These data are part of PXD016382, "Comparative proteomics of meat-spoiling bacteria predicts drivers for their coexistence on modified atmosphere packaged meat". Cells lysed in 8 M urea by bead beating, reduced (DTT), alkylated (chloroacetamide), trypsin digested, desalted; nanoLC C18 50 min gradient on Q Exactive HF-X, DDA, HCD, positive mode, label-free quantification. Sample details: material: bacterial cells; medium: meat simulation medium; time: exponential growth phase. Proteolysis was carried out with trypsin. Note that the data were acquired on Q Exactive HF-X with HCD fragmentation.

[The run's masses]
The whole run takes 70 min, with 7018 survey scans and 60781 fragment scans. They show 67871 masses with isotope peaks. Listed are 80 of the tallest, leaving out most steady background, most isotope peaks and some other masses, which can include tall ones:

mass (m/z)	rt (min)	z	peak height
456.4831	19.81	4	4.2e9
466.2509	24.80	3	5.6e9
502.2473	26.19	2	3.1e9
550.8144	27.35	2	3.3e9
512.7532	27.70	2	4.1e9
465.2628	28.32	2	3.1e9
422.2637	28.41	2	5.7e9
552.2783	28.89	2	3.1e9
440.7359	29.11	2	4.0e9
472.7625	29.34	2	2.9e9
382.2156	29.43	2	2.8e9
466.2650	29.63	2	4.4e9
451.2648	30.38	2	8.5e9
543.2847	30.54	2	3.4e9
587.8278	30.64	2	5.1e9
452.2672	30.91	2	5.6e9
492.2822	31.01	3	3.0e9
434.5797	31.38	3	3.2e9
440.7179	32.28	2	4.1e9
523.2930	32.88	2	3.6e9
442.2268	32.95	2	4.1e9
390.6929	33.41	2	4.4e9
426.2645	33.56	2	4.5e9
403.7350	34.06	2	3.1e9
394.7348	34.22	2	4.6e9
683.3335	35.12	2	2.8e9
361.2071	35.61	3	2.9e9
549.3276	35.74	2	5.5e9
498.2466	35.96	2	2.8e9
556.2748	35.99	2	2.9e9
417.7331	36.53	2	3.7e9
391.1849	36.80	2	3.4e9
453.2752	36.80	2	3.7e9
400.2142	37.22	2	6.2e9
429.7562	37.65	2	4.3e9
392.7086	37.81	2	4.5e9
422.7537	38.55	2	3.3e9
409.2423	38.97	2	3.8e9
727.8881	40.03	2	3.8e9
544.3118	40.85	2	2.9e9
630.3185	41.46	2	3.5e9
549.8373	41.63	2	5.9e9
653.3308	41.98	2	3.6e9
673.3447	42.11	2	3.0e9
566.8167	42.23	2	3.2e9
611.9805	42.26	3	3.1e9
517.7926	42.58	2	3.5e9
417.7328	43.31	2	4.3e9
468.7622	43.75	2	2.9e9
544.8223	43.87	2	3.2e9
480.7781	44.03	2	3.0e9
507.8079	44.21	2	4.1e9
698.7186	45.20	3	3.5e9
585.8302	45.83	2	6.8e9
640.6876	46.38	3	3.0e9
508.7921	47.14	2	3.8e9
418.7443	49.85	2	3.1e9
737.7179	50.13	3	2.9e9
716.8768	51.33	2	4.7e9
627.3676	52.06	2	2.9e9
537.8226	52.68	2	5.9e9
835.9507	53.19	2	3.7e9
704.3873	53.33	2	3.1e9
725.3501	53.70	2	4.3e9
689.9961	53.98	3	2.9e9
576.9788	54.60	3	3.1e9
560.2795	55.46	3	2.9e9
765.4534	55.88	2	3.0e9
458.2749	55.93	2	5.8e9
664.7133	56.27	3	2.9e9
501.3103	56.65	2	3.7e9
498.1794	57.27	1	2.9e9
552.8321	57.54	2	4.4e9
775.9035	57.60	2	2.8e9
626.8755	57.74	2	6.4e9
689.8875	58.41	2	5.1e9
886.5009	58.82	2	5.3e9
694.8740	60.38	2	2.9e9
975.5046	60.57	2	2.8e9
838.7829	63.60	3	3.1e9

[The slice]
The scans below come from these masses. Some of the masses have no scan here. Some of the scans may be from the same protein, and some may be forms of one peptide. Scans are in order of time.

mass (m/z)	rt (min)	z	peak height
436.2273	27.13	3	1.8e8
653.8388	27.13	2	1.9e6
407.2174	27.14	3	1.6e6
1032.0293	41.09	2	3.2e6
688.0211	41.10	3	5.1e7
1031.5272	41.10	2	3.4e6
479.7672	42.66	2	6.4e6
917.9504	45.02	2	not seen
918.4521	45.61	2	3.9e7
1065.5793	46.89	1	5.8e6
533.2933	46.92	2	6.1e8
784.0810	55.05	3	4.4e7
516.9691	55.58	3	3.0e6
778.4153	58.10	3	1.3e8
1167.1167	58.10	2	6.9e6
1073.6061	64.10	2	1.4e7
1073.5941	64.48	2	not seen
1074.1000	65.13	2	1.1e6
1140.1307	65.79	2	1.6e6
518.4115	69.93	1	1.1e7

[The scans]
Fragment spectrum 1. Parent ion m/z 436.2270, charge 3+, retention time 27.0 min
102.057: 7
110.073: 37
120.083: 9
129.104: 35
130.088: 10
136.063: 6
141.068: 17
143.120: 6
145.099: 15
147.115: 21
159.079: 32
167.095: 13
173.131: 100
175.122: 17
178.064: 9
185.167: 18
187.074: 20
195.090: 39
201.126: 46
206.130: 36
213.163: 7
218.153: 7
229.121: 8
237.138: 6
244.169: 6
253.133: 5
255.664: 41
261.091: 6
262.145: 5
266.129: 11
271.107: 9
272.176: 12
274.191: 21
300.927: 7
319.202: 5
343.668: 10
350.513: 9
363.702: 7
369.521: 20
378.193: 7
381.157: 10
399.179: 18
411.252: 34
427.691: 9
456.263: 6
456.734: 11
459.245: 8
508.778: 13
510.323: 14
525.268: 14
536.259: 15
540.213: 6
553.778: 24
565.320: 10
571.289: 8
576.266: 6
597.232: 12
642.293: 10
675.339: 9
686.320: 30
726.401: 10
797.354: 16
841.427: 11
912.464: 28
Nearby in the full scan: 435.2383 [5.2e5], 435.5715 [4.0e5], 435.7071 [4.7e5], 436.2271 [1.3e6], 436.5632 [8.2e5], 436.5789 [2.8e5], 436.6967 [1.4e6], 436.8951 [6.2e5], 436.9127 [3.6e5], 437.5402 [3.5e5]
Candidate: SIGHADTDVHVR
Reliability: confident
From: Universal stress protein (KII88_04510, A0AB35FYZ2)
Peak identities: a2 at 173.131 | b2 at 201.126 | y4++ at 255.664 | int(GH) at 195.090 | imm(H) at 110.073 | y3++ at 206.130 | y3 at 411.252 | int(AD-CO) at 159.079 | y8 at 912.464 | y10++ at 553.778 | y2 at 274.191 | int(AD) at 187.074 | y10+++ at 369.521 | b8++ at 399.179 | y1 at 175.122 | b8 at 797.354 | y9++ at 525.268 | y4 at 510.323 | int(GH-CO) at 167.095 | y8++ at 456.734 | int(GHA) at 266.129 | y7 at 841.427 | int(GHAD) at 381.157 | y6 at 726.401 | y9+++ at 350.513 | y6++ at 363.702 | int(VH) at 237.138

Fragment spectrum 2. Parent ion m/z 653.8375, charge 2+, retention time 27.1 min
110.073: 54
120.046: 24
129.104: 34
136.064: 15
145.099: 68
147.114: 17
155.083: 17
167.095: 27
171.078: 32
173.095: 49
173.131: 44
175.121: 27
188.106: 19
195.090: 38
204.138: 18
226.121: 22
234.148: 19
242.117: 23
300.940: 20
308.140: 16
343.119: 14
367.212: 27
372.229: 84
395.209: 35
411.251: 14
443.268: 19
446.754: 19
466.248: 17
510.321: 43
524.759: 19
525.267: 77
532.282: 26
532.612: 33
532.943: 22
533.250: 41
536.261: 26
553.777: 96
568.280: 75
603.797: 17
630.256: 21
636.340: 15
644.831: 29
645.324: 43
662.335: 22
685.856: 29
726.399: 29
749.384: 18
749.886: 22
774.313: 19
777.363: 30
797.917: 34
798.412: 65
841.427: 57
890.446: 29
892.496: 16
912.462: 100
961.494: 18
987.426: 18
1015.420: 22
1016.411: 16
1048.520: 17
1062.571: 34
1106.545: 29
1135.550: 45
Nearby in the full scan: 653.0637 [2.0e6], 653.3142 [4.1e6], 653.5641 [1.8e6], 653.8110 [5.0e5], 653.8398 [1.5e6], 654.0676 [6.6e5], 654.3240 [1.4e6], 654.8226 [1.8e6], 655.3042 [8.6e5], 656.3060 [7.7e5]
Same neutral mass as scan 1, in a different charge state and at about the same time. Recurring here: that scan's y1, y3, y4, y6, y7, y8, y9++ and y10++.
Candidate: SIGHADTDVHVR
Reliability: confident
From: Universal stress protein (KII88_04510, A0AB35FYZ2)
Peak identities: y8 at 912.462 | y10++ at 553.777 | y9++ at 525.267 | y7 at 841.427 | imm(H) at 110.073 | a2 at 173.131 | prec-NH3++ at 645.324 | y4 at 510.321 | b4 at 395.209 | prec-H2O++ at 644.831 | y10 at 1106.545 | y6 at 726.399 | a4 at 367.212 | y1 at 175.121 | b5 at 466.248 | y3 at 411.251

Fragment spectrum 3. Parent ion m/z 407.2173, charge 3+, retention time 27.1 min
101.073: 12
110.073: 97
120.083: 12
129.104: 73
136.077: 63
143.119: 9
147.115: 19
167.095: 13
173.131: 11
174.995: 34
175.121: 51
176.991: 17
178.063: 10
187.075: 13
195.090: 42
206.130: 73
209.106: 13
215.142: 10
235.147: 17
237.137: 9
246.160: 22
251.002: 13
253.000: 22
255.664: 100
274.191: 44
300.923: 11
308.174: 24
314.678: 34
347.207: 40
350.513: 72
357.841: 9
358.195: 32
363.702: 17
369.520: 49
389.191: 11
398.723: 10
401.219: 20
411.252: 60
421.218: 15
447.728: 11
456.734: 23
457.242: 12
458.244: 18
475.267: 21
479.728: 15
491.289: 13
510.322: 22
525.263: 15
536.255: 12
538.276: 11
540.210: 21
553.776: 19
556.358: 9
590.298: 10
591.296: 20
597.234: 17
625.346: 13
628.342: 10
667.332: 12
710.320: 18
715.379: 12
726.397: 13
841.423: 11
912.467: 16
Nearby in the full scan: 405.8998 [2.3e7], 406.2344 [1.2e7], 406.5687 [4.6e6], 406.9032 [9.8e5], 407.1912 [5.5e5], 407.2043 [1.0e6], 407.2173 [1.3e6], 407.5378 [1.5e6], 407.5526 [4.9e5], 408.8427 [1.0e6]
Compared with scan 1, this peptide measures about 87.03 Da lighter. The two peak together, so the shorter may have broken off the longer in the ion source. Recurring here: that scan's y6++, y7, y8, y8++, y9++, y9+++, y10++ and y10+++. Shifted by that mass: scan 1's b8 to 710.320 (b7 here).
Candidate: IGHADTDVHVR
Reliability: confident
From: Universal stress protein (KII88_04510, A0AB35FYZ2)
Peak identities: y4++ at 255.664 | imm(H) at 110.073 | y3++ at 206.130 | y9+++ at 350.513 | y3 at 411.252 | y1 at 175.121 | y10+++ at 369.520 | y2 at 274.191 | int(GH) at 195.090 | b3 at 308.174 | y8++ at 456.734 | y4 at 510.322 | y10++ at 553.776 | b7 at 710.320 | y6++ at 363.702 | y8 at 912.467 | y9++ at 525.263 | y7++ at 421.218 | y6 at 726.397 | int(HA) at 209.106 | int(AD) at 187.075 | int(GH-CO) at 167.095 | y5 at 625.346 | y7 at 841.423 | y8-H2O++ at 447.728 | int(VH) at 237.137 | a2 at 143.119

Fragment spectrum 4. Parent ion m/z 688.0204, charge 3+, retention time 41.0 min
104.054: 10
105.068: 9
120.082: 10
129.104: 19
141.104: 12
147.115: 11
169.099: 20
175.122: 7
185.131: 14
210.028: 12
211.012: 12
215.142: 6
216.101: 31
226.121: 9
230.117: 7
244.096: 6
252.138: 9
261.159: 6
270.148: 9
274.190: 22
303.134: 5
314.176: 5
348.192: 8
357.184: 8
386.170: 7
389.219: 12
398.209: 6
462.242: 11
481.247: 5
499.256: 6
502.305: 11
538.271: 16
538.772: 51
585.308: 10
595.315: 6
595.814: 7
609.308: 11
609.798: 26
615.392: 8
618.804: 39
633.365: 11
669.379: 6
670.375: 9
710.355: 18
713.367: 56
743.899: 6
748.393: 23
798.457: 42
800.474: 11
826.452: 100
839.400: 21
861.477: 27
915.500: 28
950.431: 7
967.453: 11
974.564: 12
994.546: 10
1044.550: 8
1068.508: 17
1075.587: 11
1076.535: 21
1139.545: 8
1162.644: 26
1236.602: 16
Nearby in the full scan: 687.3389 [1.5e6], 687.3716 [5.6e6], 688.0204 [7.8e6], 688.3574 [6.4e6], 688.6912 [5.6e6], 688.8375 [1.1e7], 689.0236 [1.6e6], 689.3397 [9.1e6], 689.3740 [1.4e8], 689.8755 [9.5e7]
Candidate: ARELDAGLPATQETFNSNK
Reliability: confident
From: DNA-directed RNA polymerase subunit omega (rpoZ, A0AB35FXF4)
Peak identities: b8 at 826.452 | b7 at 713.367 | a8 at 798.457 | y11++ at 618.804 | y11-H2O++ at 609.798 | y7 at 839.400 | y1-H2O at 129.104 | y6 at 710.355 | y9 at 1068.508 | y11 at 1236.602 | y5 at 609.308 | y1 at 147.115 | y8 at 967.453 | b5 at 585.308 | imm(F) at 120.082 | b10 at 994.546 | int(PAT) at 270.148 | int(PAT-H2O) at 252.138 | y3 at 348.192 | y10 at 1139.545 | b7++ at 357.184 | y8-NH3 at 950.431 | int(DAG) at 244.096 | int(PATQ) at 398.209 | y2 at 261.159

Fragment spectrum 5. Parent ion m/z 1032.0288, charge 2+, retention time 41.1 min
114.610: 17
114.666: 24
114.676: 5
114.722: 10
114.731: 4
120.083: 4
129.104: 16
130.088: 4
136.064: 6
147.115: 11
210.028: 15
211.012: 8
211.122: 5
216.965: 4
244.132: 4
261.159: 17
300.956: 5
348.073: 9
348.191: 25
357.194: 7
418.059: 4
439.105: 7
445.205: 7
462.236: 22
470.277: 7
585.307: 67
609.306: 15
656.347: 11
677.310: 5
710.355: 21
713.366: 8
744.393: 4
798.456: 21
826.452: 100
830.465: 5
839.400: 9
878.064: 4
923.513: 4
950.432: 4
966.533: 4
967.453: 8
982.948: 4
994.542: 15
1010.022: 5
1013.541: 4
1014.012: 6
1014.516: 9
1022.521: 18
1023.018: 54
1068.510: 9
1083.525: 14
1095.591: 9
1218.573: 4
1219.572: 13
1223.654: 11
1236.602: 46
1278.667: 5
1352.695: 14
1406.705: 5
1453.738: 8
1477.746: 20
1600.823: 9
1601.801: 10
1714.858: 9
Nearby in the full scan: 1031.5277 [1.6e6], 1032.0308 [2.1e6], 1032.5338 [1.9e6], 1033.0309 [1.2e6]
Candidate: ARELDAGLPATQETFNSNK picked at isotope +1
Reliability: confident
From: DNA-directed RNA polymerase subunit omega (rpoZ, A0AB35FXF4)
Peak identities: b8 at 826.452 | b5 at 585.307 | prec-NH3++ at 1023.018 | y11 at 1236.602 | y3 at 348.191 | y4 at 462.236 | y6 at 710.355 | a8 at 798.456 | y14 at 1477.746 | prec-H2O++ at 1022.521 | y2 at 261.159 | y1-H2O at 129.104 | y5 at 609.306 | b10 at 994.542 | b13 at 1352.695 | y11-NH3 at 1219.572 | b6 at 656.347 | b12 at 1223.654 | y1 at 147.115 | b11 at 1095.591 | y9 at 1068.510 | y7 at 839.400 | b16 at 1714.858 | b15 at 1600.823 | y8 at 967.453 | b14 at 1453.738 | b7 at 713.366 | b3 at 357.194 | b4 at 470.277 | y4-NH3 at 445.205 | b2-NH3 at 211.122 | y13 at 1406.705 | y2-NH3 at 244.132 | imm(F) at 120.083 | y8-NH3 at 950.432 | b9 at 923.513 | y1-NH3 at 130.088

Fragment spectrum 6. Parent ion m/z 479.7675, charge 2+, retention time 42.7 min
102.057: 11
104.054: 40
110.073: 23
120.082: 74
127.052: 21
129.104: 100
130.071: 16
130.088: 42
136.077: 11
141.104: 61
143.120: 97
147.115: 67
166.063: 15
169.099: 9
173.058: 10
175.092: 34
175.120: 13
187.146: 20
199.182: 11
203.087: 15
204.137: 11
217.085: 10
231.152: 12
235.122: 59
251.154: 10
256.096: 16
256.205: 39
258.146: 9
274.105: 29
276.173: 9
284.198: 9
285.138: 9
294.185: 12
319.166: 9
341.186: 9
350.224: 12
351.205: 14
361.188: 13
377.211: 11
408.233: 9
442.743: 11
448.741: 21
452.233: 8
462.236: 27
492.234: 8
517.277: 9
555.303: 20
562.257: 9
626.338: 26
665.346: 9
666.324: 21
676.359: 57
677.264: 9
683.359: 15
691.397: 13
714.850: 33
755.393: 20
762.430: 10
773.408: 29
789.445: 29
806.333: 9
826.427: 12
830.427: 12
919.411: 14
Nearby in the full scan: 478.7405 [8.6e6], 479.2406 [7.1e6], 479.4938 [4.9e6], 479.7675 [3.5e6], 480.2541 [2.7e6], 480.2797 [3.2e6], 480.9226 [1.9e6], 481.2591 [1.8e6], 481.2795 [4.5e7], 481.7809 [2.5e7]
Candidate: KGEVTPAEK
Reliability: likely
From: Sigma factor regulator C-terminal domain-containing protein (CNY62_00565, A0A1D2LK05, Brochothrix thermosphacta), if the peptide is right
Peak identities: y1-H2O at 129.104 | y1 at 147.115 | y1-NH3 at 130.088 | y7 at 773.408 | y7-H2O at 755.393 | y8 at 830.427 | imm(E) at 102.057 | b2-NH3 at 169.099 | b5++ at 258.146

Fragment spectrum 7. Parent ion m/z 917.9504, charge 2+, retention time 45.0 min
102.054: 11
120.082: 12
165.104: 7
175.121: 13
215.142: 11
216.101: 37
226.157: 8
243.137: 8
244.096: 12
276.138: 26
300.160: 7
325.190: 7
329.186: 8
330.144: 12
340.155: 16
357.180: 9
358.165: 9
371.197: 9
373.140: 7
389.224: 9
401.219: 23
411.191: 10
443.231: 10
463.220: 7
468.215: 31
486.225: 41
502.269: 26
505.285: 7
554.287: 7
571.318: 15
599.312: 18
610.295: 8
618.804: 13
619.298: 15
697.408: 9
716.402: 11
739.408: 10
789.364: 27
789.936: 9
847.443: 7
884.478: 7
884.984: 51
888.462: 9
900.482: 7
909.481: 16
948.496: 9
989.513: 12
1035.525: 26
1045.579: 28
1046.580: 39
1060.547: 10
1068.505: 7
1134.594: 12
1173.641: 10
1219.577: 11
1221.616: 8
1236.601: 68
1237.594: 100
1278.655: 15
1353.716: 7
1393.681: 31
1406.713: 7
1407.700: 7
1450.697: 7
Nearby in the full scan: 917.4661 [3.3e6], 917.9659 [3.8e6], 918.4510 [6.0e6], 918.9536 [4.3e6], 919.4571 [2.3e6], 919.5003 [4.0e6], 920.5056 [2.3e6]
Relative to scan 4, the neutral mass is about 227.15 Da lighter. Recurring here: scan 4's y9, y11 and y11++. Shifted by that mass: that scan's b5 to 358.165 (b3 here), b7 to 486.225 (b5 here), b8 to 599.312 (b6 here).
Candidate: ELDAGLPATQETFNSNK
Reliability: probable
From: DNA-directed RNA polymerase subunit omega (rpoZ, A0AB35FXF4)
Peak identities: y11 at 1236.601 | b5 at 486.225 | b5-H2O at 468.215 | b6 at 599.312 | b3-H2O at 340.155 | a6 at 571.318 | y11++ at 618.804 | imm(F) at 120.082 | int(DAG) at 244.096 | a1 at 102.054 | a2 at 215.142 | y11-NH3 at 1219.577 | b4-H2O at 411.191 | int(LDAG) at 357.180 | b3 at 358.165 | y11-NH3++ at 610.295 | b2 at 243.137 | y13 at 1406.713 | int(LDA) at 300.160 | y9 at 1068.505

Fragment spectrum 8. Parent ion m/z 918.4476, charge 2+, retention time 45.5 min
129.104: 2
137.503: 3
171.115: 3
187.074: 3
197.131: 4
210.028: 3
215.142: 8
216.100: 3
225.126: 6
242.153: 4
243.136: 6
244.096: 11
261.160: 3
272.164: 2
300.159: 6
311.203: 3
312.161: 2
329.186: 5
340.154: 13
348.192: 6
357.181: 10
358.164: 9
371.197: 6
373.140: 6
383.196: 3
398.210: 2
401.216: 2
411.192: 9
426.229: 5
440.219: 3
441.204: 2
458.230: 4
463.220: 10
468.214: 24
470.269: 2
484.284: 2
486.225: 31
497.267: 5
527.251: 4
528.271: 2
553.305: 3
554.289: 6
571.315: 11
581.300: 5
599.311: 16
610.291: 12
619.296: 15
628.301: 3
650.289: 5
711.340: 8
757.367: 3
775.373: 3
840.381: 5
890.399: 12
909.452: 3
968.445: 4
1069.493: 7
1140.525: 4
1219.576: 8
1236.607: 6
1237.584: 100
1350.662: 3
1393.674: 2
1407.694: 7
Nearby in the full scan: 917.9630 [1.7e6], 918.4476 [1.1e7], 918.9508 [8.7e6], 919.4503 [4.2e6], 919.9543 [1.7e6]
Relative to scan 7, the neutral mass is about 0.99 Da heavier. The peaks in common include that scan's b2, b3, b5 and b6. Shifted by that mass, divided by the ion's charge: scan 7's y9 to 1069.493, y11 to 1237.584, y11++ to 619.296, y13 to 1407.694.
Candidate: ELDAGLPATQETFN[+0.9840]SNK
Reliability: confident
From: DNA-directed RNA polymerase subunit omega (rpoZ, A0AB35FXF4)
Peak identities: y11 at 1237.584 | b5 at 486.225 | b5-H2O at 468.214 | b6 at 599.311 | y11++ at 619.296 | b3-H2O at 340.154 | y5 at 610.291 | a6 at 571.315 | int(DAG) at 244.096 | y4 at 463.220 | int(LDAG) at 357.181 | b4-H2O at 411.192 | b3 at 358.164 | a2 at 215.142 | y11-H2O at 1219.576 | y6 at 711.340 | y9 at 1069.493 | y13 at 1407.694 | int(LDA) at 300.159 | b2-H2O at 225.126 | y3 at 348.192 | b2 at 243.136 | b6-H2O at 581.300 | y7 at 840.381 | a5 at 458.230 | int(PATQE) at 527.251 | int(AGL) at 242.153 | y10 at 1140.525 | y8 at 968.445 | y12 at 1350.662 | y2 at 261.160 | int(DA) at 187.074 | int(PATQET) at 628.301 | int(GL) at 171.115 | y1-H2O at 129.104 | int(PATQ) at 398.210

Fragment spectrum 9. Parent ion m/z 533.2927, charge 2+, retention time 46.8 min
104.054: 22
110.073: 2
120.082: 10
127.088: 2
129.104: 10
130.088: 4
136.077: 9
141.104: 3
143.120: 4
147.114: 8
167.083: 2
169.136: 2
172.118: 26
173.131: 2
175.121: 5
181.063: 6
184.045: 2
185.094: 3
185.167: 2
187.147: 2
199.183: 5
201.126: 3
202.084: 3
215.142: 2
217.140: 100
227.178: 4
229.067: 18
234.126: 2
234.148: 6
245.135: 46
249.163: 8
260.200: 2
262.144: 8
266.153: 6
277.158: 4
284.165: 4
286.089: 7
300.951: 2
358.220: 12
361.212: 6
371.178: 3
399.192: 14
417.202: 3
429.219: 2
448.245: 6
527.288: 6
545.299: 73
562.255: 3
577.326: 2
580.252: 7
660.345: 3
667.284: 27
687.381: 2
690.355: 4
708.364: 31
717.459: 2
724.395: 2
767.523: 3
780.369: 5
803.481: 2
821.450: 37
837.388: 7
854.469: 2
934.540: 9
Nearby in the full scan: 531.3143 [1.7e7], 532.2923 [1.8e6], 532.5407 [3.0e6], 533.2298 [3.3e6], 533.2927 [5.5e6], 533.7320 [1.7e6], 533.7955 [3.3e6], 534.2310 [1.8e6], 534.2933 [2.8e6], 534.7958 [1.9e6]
Candidate: MLLYPSVDK
Reliability: confident
From: DNA-directed RNA polymerase subunit omega (rpoZ, A0AB35FXF4)
Peak identities: a2 at 217.140 | y5 at 545.299 | b2 at 245.135 | y7 at 821.450 | y6 at 708.364 | imm(M) at 104.054 | int(PSVD) at 399.192 | b3 at 358.220 | y1-H2O at 129.104 | imm(Y) at 136.077 | y8 at 934.540 | y1 at 147.114 | y2 at 262.144 | int(LY-CO) at 249.163 | int(PSV-H2O) at 266.153 | y3 at 361.212 | y5-H2O at 527.288 | y4 at 448.245 | int(LL-CO) at 199.183 | y1-NH3 at 130.088 | int(LY) at 277.158 | y6-H2O at 690.355 | int(PSV) at 284.165 | int(LL) at 227.178 | int(PS) at 185.094 | int(PS-H2O) at 167.083

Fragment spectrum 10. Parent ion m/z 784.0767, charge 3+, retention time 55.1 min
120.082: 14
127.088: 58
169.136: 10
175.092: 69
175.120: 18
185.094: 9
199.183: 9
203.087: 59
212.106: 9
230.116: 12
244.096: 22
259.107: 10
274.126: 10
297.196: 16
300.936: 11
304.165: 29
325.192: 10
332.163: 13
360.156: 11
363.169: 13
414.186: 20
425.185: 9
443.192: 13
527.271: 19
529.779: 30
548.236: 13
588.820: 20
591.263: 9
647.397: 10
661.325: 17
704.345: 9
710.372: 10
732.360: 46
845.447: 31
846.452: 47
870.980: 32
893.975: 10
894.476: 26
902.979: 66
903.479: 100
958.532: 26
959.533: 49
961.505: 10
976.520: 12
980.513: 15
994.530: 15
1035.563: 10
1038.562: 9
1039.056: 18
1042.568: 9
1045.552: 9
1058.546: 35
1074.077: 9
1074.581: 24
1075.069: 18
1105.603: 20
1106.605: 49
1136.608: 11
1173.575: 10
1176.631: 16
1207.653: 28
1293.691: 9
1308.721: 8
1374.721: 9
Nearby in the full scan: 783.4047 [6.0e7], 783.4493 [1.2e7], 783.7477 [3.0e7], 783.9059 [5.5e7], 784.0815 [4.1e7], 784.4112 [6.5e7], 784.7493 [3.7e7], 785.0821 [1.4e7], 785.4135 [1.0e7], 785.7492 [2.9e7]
Candidate: AMAGTIPSFVTHTATTDVLIM[+15.9949]R picked at isotope +1
Reliability: probable
From: Universal stress protein (KII88_04510, A0AB35FYZ2)
Peak identities: y16++ M+1 at 903.479 | a2 at 175.092 | y16++ at 902.979 | b2 at 203.087 | y7-NH3 at 846.452 | b11-H2O at 1058.546 | y16-CH4SO++ at 870.980 | y15-H2O++ at 845.447 | y16-H2O++ M+1 at 894.476 | y20++ M+1 at 1074.581 | b5-H2O at 414.186 | b6-H2O at 527.271 | y19++ M+1 at 1039.056 | y1 at 175.120 | imm(F) at 120.082 | int(PSF) at 332.163 | int(AGT) at 230.116 | y10 at 1136.608 | y5 at 647.397 | y16-H2O++ at 893.975 | y9 at 1035.563 | b3 at 274.126 | int(AGT-H2O) at 212.106 | y20++ at 1074.077 | y19++ at 1038.562 | y12 at 1374.721

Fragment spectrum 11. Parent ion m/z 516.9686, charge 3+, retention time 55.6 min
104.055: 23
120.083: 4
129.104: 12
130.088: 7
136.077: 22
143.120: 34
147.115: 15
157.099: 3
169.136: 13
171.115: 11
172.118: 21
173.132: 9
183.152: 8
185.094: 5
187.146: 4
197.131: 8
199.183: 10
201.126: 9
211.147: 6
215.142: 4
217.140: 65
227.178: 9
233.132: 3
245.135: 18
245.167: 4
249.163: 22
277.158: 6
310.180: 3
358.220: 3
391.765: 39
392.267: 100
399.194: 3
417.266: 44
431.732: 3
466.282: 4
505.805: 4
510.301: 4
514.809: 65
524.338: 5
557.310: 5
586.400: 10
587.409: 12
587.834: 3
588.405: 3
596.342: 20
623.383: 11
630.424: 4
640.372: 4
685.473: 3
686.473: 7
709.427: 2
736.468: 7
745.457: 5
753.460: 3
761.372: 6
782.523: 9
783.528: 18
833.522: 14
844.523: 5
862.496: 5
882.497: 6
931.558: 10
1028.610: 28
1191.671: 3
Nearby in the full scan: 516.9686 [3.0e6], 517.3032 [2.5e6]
Compared with scan 9, the neutral mass is about 483.31 Da heavier. The peaks in common include scan 9's b2, b3 and y1. Shifted by that mass: that scan's y2 to 745.457 (y6 here), y3 to 844.523 (y7 here), y4 to 931.558 (y8 here), y5 to 1028.610 (y9 here), y6 to 1191.671 (y10 here).
Candidate: MLLYPSVDKLLEK
Reliability: confident
From: DNA-directed RNA polymerase subunit omega (rpoZ, A0AB35FXF4)
Peak identities: a2 at 217.140 | y9++ at 514.809 | y9 at 1028.610 | imm(M) at 104.055 | imm(Y) at 136.077 | y10++ at 596.342 | b2 at 245.135 | y1 at 147.115 | y1-H2O at 129.104 | y8 at 931.558 | y1-NH3 at 130.088 | y6 at 745.457 | y7 at 844.523 | y5 at 630.424 | int(PSVDKL) at 640.372 | y9-H2O++ at 505.805 | y8++ at 466.282 | b3 at 358.220 | y10-NH3++ at 587.834 | y10 at 1191.671 | int(PSVD) at 399.194 | y12++ at 709.427

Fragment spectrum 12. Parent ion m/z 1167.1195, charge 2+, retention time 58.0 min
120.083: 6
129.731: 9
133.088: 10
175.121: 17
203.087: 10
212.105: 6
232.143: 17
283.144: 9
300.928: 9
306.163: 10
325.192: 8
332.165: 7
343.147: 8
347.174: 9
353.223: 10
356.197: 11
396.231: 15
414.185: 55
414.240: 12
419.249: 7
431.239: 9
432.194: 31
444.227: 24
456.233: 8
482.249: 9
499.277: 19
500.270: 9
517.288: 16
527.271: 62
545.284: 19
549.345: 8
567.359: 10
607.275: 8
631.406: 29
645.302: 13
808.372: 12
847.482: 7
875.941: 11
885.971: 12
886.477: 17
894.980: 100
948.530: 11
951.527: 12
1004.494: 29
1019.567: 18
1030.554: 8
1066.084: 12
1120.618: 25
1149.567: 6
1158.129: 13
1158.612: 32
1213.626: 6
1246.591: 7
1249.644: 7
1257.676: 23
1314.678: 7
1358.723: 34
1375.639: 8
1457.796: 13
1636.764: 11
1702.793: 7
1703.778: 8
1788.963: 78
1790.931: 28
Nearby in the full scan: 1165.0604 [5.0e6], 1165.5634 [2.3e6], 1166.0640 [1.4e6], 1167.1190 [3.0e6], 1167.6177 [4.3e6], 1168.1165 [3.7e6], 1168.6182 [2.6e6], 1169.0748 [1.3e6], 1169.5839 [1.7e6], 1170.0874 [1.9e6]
Candidate: AMAGTIPSFVTHTATTDVLIMR
Reliability: confident
From: Universal stress protein (KII88_04510, A0AB35FYZ2)
Peak identities: y16++ at 894.980 | y16 at 1788.963 | b6-H2O at 527.271 | b5-H2O at 414.185 | y12 at 1358.723 | prec-NH3++ at 1158.612 | b5 at 432.194 | y5 at 631.406 | y10 at 1120.618 | y11 at 1257.676 | b6 at 545.284 | y9 at 1019.567 | y1 at 175.121 | y16-NH3++ at 886.477 | a6 at 517.288 | y13 at 1457.796 | y16-H2O++ at 885.971 | y20++ at 1066.084 | y17++ at 951.527 | y8 at 948.530 | b2 at 203.087 | y2 at 306.163 | y19++ at 1030.554 | int(PSF) at 332.165 | b13 at 1314.678 | y3 at 419.249 | y7 at 847.482 | b12 at 1213.626 | imm(F) at 120.083

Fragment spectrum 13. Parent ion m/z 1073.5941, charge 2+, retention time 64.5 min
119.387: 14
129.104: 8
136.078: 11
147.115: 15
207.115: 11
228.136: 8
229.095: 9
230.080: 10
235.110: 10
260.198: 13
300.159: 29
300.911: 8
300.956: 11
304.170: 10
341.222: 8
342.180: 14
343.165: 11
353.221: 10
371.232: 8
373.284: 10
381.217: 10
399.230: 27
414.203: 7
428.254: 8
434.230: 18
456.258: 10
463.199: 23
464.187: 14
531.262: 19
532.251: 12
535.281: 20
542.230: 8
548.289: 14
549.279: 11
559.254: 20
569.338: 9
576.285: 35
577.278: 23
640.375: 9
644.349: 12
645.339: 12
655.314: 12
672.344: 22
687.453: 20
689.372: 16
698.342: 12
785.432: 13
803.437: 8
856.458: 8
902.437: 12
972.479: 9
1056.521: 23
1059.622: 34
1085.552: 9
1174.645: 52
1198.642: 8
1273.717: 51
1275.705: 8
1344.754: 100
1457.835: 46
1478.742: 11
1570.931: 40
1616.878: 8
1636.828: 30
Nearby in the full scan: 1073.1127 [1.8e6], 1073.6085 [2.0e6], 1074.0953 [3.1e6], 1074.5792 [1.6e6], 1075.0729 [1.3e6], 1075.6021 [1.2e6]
Candidate: AYNNILIAVDGSEVSNLLIK
Reliability: probable
From: Universal stress protein (KII88_04510, A0AB35FYZ2)
Peak identities: y13 at 1344.754 | y11 at 1174.645 | y12 at 1273.717 | y14 at 1457.835 | y15 at 1570.931 | b5 at 576.285 | y10 at 1059.622 | int(IAVD) at 399.230 | b4 at 463.199 | b6-NH3 at 672.344 | y6 at 687.453 | b5-NH3 at 559.254 | b6 at 689.372 | y1 at 147.115 | a5 at 548.289 | int(NNI) at 342.180 | b7-NH3 at 785.432 | y2 at 260.198 | int(AVDG) at 343.165 | imm(Y) at 136.078 | a2 at 207.115 | y3 at 373.284 | b2 at 235.110 | int(NN) at 229.095 | y1-H2O at 129.104 | b8-NH3 at 856.458 | int(NI) at 228.136 | int(NIL) at 341.222 | int(SNLL) at 428.254

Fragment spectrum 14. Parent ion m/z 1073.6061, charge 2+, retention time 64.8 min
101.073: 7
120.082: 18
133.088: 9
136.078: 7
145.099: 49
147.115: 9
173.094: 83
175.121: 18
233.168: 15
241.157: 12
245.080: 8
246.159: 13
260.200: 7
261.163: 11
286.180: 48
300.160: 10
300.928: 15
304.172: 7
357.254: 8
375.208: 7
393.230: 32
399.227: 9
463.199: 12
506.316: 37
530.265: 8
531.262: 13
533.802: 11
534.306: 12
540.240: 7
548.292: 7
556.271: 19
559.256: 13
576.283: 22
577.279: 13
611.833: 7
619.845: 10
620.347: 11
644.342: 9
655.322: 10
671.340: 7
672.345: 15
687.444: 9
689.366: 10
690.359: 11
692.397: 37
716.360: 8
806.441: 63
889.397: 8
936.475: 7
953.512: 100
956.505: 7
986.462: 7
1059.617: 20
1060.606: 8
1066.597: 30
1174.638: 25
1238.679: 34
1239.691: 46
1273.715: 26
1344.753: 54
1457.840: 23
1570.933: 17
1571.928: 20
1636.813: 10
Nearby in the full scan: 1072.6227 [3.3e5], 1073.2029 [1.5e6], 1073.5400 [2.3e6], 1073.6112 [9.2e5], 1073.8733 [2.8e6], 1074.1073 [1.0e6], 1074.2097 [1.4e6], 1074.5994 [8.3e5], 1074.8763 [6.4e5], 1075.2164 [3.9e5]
Same precursor as scan 13 and at about the same time. Recurring here: scan 13's y2, y6, y10, y11, y12, y13, y14 and y15.
Candidate: AYNNILIAVDGSEVSNLLIK
Reliability: confident
From: Universal stress protein (KII88_04510, A0AB35FYZ2)
Peak identities: y13 at 1344.753 | y12 at 1273.715 | y11 at 1174.638 | y14 at 1457.840 | b5 at 576.283 | y10 at 1059.617 | y15 M+1 at 1571.928 | y15 at 1570.933 | b6-NH3 at 672.345 | b5-NH3 at 559.256 | b4 at 463.199 | b6 at 689.366 | int(IAVD) at 399.227 | y1 at 147.115 | y6 at 687.444 | a5 at 548.292 | y2 at 260.200 | imm(Y) at 136.078

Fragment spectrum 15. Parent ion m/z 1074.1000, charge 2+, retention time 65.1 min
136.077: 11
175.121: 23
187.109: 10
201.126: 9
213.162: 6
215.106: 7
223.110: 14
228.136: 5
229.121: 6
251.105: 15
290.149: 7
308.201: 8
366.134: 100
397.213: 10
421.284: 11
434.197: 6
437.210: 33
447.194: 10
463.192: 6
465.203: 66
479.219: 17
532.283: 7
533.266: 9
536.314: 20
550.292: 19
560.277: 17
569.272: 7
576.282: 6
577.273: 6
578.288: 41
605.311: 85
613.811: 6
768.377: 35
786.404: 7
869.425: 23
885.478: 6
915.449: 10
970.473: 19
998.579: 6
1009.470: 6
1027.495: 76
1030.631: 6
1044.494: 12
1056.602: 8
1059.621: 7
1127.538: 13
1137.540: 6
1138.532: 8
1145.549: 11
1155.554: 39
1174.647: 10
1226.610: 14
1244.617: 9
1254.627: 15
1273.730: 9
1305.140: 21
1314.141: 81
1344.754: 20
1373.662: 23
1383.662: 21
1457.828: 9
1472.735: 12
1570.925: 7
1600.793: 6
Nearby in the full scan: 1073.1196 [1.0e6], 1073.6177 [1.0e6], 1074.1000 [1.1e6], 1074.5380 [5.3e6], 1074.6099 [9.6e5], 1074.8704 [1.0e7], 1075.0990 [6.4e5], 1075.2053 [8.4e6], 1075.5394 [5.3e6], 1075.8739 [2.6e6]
Candidate: AYNN[+0.9840]ILIAVDGSEVSNLLIK
Reliability: unlikely
Alternatives: AYN[+0.9840]NILIAVDGSEVSNLLIK [unlikely]; AYNNILIAVDGSEVSNLLIK picked at isotope +1 [unlikely]
From: Universal stress protein (KII88_04510, A0AB35FYZ2), if the peptide is right
Peak identities, assuming the first: y13 at 1344.754 | imm(Y) at 136.077 | y11 at 1174.647 | y14 at 1457.828 | y10 at 1059.621 | y15 at 1570.925 | b5 at 577.273

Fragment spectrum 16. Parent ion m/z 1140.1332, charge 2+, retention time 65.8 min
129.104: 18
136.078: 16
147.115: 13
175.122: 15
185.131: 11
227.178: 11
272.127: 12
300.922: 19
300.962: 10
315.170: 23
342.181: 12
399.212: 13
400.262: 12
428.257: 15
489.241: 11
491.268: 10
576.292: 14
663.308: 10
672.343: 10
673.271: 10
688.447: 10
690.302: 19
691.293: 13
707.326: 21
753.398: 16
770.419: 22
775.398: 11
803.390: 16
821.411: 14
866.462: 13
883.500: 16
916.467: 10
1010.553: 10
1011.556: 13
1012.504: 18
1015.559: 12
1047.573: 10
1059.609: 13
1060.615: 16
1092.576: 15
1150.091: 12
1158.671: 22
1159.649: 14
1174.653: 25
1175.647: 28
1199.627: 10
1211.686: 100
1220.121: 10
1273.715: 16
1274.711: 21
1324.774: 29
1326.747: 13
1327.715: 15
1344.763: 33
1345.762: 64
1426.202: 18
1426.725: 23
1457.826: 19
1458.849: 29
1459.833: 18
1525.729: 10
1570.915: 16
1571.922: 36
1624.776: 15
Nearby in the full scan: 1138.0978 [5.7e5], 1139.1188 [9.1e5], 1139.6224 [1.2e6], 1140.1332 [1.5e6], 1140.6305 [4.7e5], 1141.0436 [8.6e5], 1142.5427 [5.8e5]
Candidate: MAYNNILIAVDGSEVSNLLIK picked at isotope +2
Reliability: probable
From: Universal stress protein (KII88_04510, A0AB35FYZ2)
Peak identities: y13 M+1 at 1345.762 | y15 M+1 at 1571.922 | y13 at 1344.763 | y11 M+1 at 1175.647 | y11 at 1174.653 | int(SNL) at 315.170 | y12 M+1 at 1274.711 | b6 at 707.326 | y14 at 1457.826 | b6-NH3 at 690.302 | y1-H2O at 129.104 | y12 at 1273.715 | imm(Y) at 136.078 | y15 at 1570.915 | y10 M+1 at 1060.615 | b7-NH3 at 803.390 | int(SNLL) at 428.257 | y13-NH3 at 1327.715 | y13-H2O at 1326.747 | y1 at 147.115 | y10 at 1059.609 | int(NNI) at 342.181 | int(VDG) at 272.127 | b8-NH3 at 916.467

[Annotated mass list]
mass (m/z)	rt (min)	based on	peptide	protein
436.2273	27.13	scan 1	SIGHADTDVHVR	Universal stress protein (A0AB35FYZ2)
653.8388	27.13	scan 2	SIGHADTDVHVR	Universal stress protein (A0AB35FYZ2)
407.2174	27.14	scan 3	IGHADTDVHVR	Universal stress protein (A0AB35FYZ2)
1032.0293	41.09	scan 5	ARELDAGLPATQETFNSNK picked at isotope +1	rpoZ
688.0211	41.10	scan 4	ARELDAGLPATQETFNSNK	rpoZ
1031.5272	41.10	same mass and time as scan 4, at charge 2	ARELDAGLPATQETFNSNK	rpoZ
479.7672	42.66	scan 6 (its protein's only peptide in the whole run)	KGEVTPAEK (uncertain)	Sigma factor regulator C-terminal domain-containing protein (A0A1D2LK05), if the peptide is right (rests on one peptide)
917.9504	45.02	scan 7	ELDAGLPATQETFNSNK	rpoZ
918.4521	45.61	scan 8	ELDAGLPATQETFN[+0.9840]SNK	rpoZ
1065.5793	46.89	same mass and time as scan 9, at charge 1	MLLYPSVDK	rpoZ
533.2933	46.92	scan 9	MLLYPSVDK	rpoZ
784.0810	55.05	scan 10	AMAGTIPSFVTHTATTDVLIM[+15.9949]R picked at isotope +1	Universal stress protein (A0AB35FYZ2)
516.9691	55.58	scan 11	MLLYPSVDKLLEK	rpoZ
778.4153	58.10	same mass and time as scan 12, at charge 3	AMAGTIPSFVTHTATTDVLIMR	Universal stress protein (A0AB35FYZ2)
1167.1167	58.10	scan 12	AMAGTIPSFVTHTATTDVLIMR	Universal stress protein (A0AB35FYZ2)
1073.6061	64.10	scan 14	AYNNILIAVDGSEVSNLLIK	Universal stress protein (A0AB35FYZ2)
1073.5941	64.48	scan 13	AYNNILIAVDGSEVSNLLIK	Universal stress protein (A0AB35FYZ2)
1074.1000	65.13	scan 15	AYNN[+0.9840]ILIAVDGSEVSNLLIK (only a guess)	Universal stress protein (A0AB35FYZ2), if the peptide is right
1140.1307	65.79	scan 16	MAYNNILIAVDGSEVSNLLIK picked at isotope +2	Universal stress protein (A0AB35FYZ2)
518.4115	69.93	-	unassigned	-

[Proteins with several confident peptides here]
- Scans 1, 2, 3, 10, 12, 13, 14 and 16: 5 peptides of Universal stress protein (KII88_04510, A0AB35FYZ2). These scans cover residues 1-21, 75-86 and 120-141 of its 148 residues. Scan 15 may belong here too.
- Scans 4, 5, 7, 8, 9 and 11: 4 peptides of DNA-directed RNA polymerase subunit omega (rpoZ, A0AB35FXF4). These scans cover residues 1-13 and 28-46 of its 70 residues.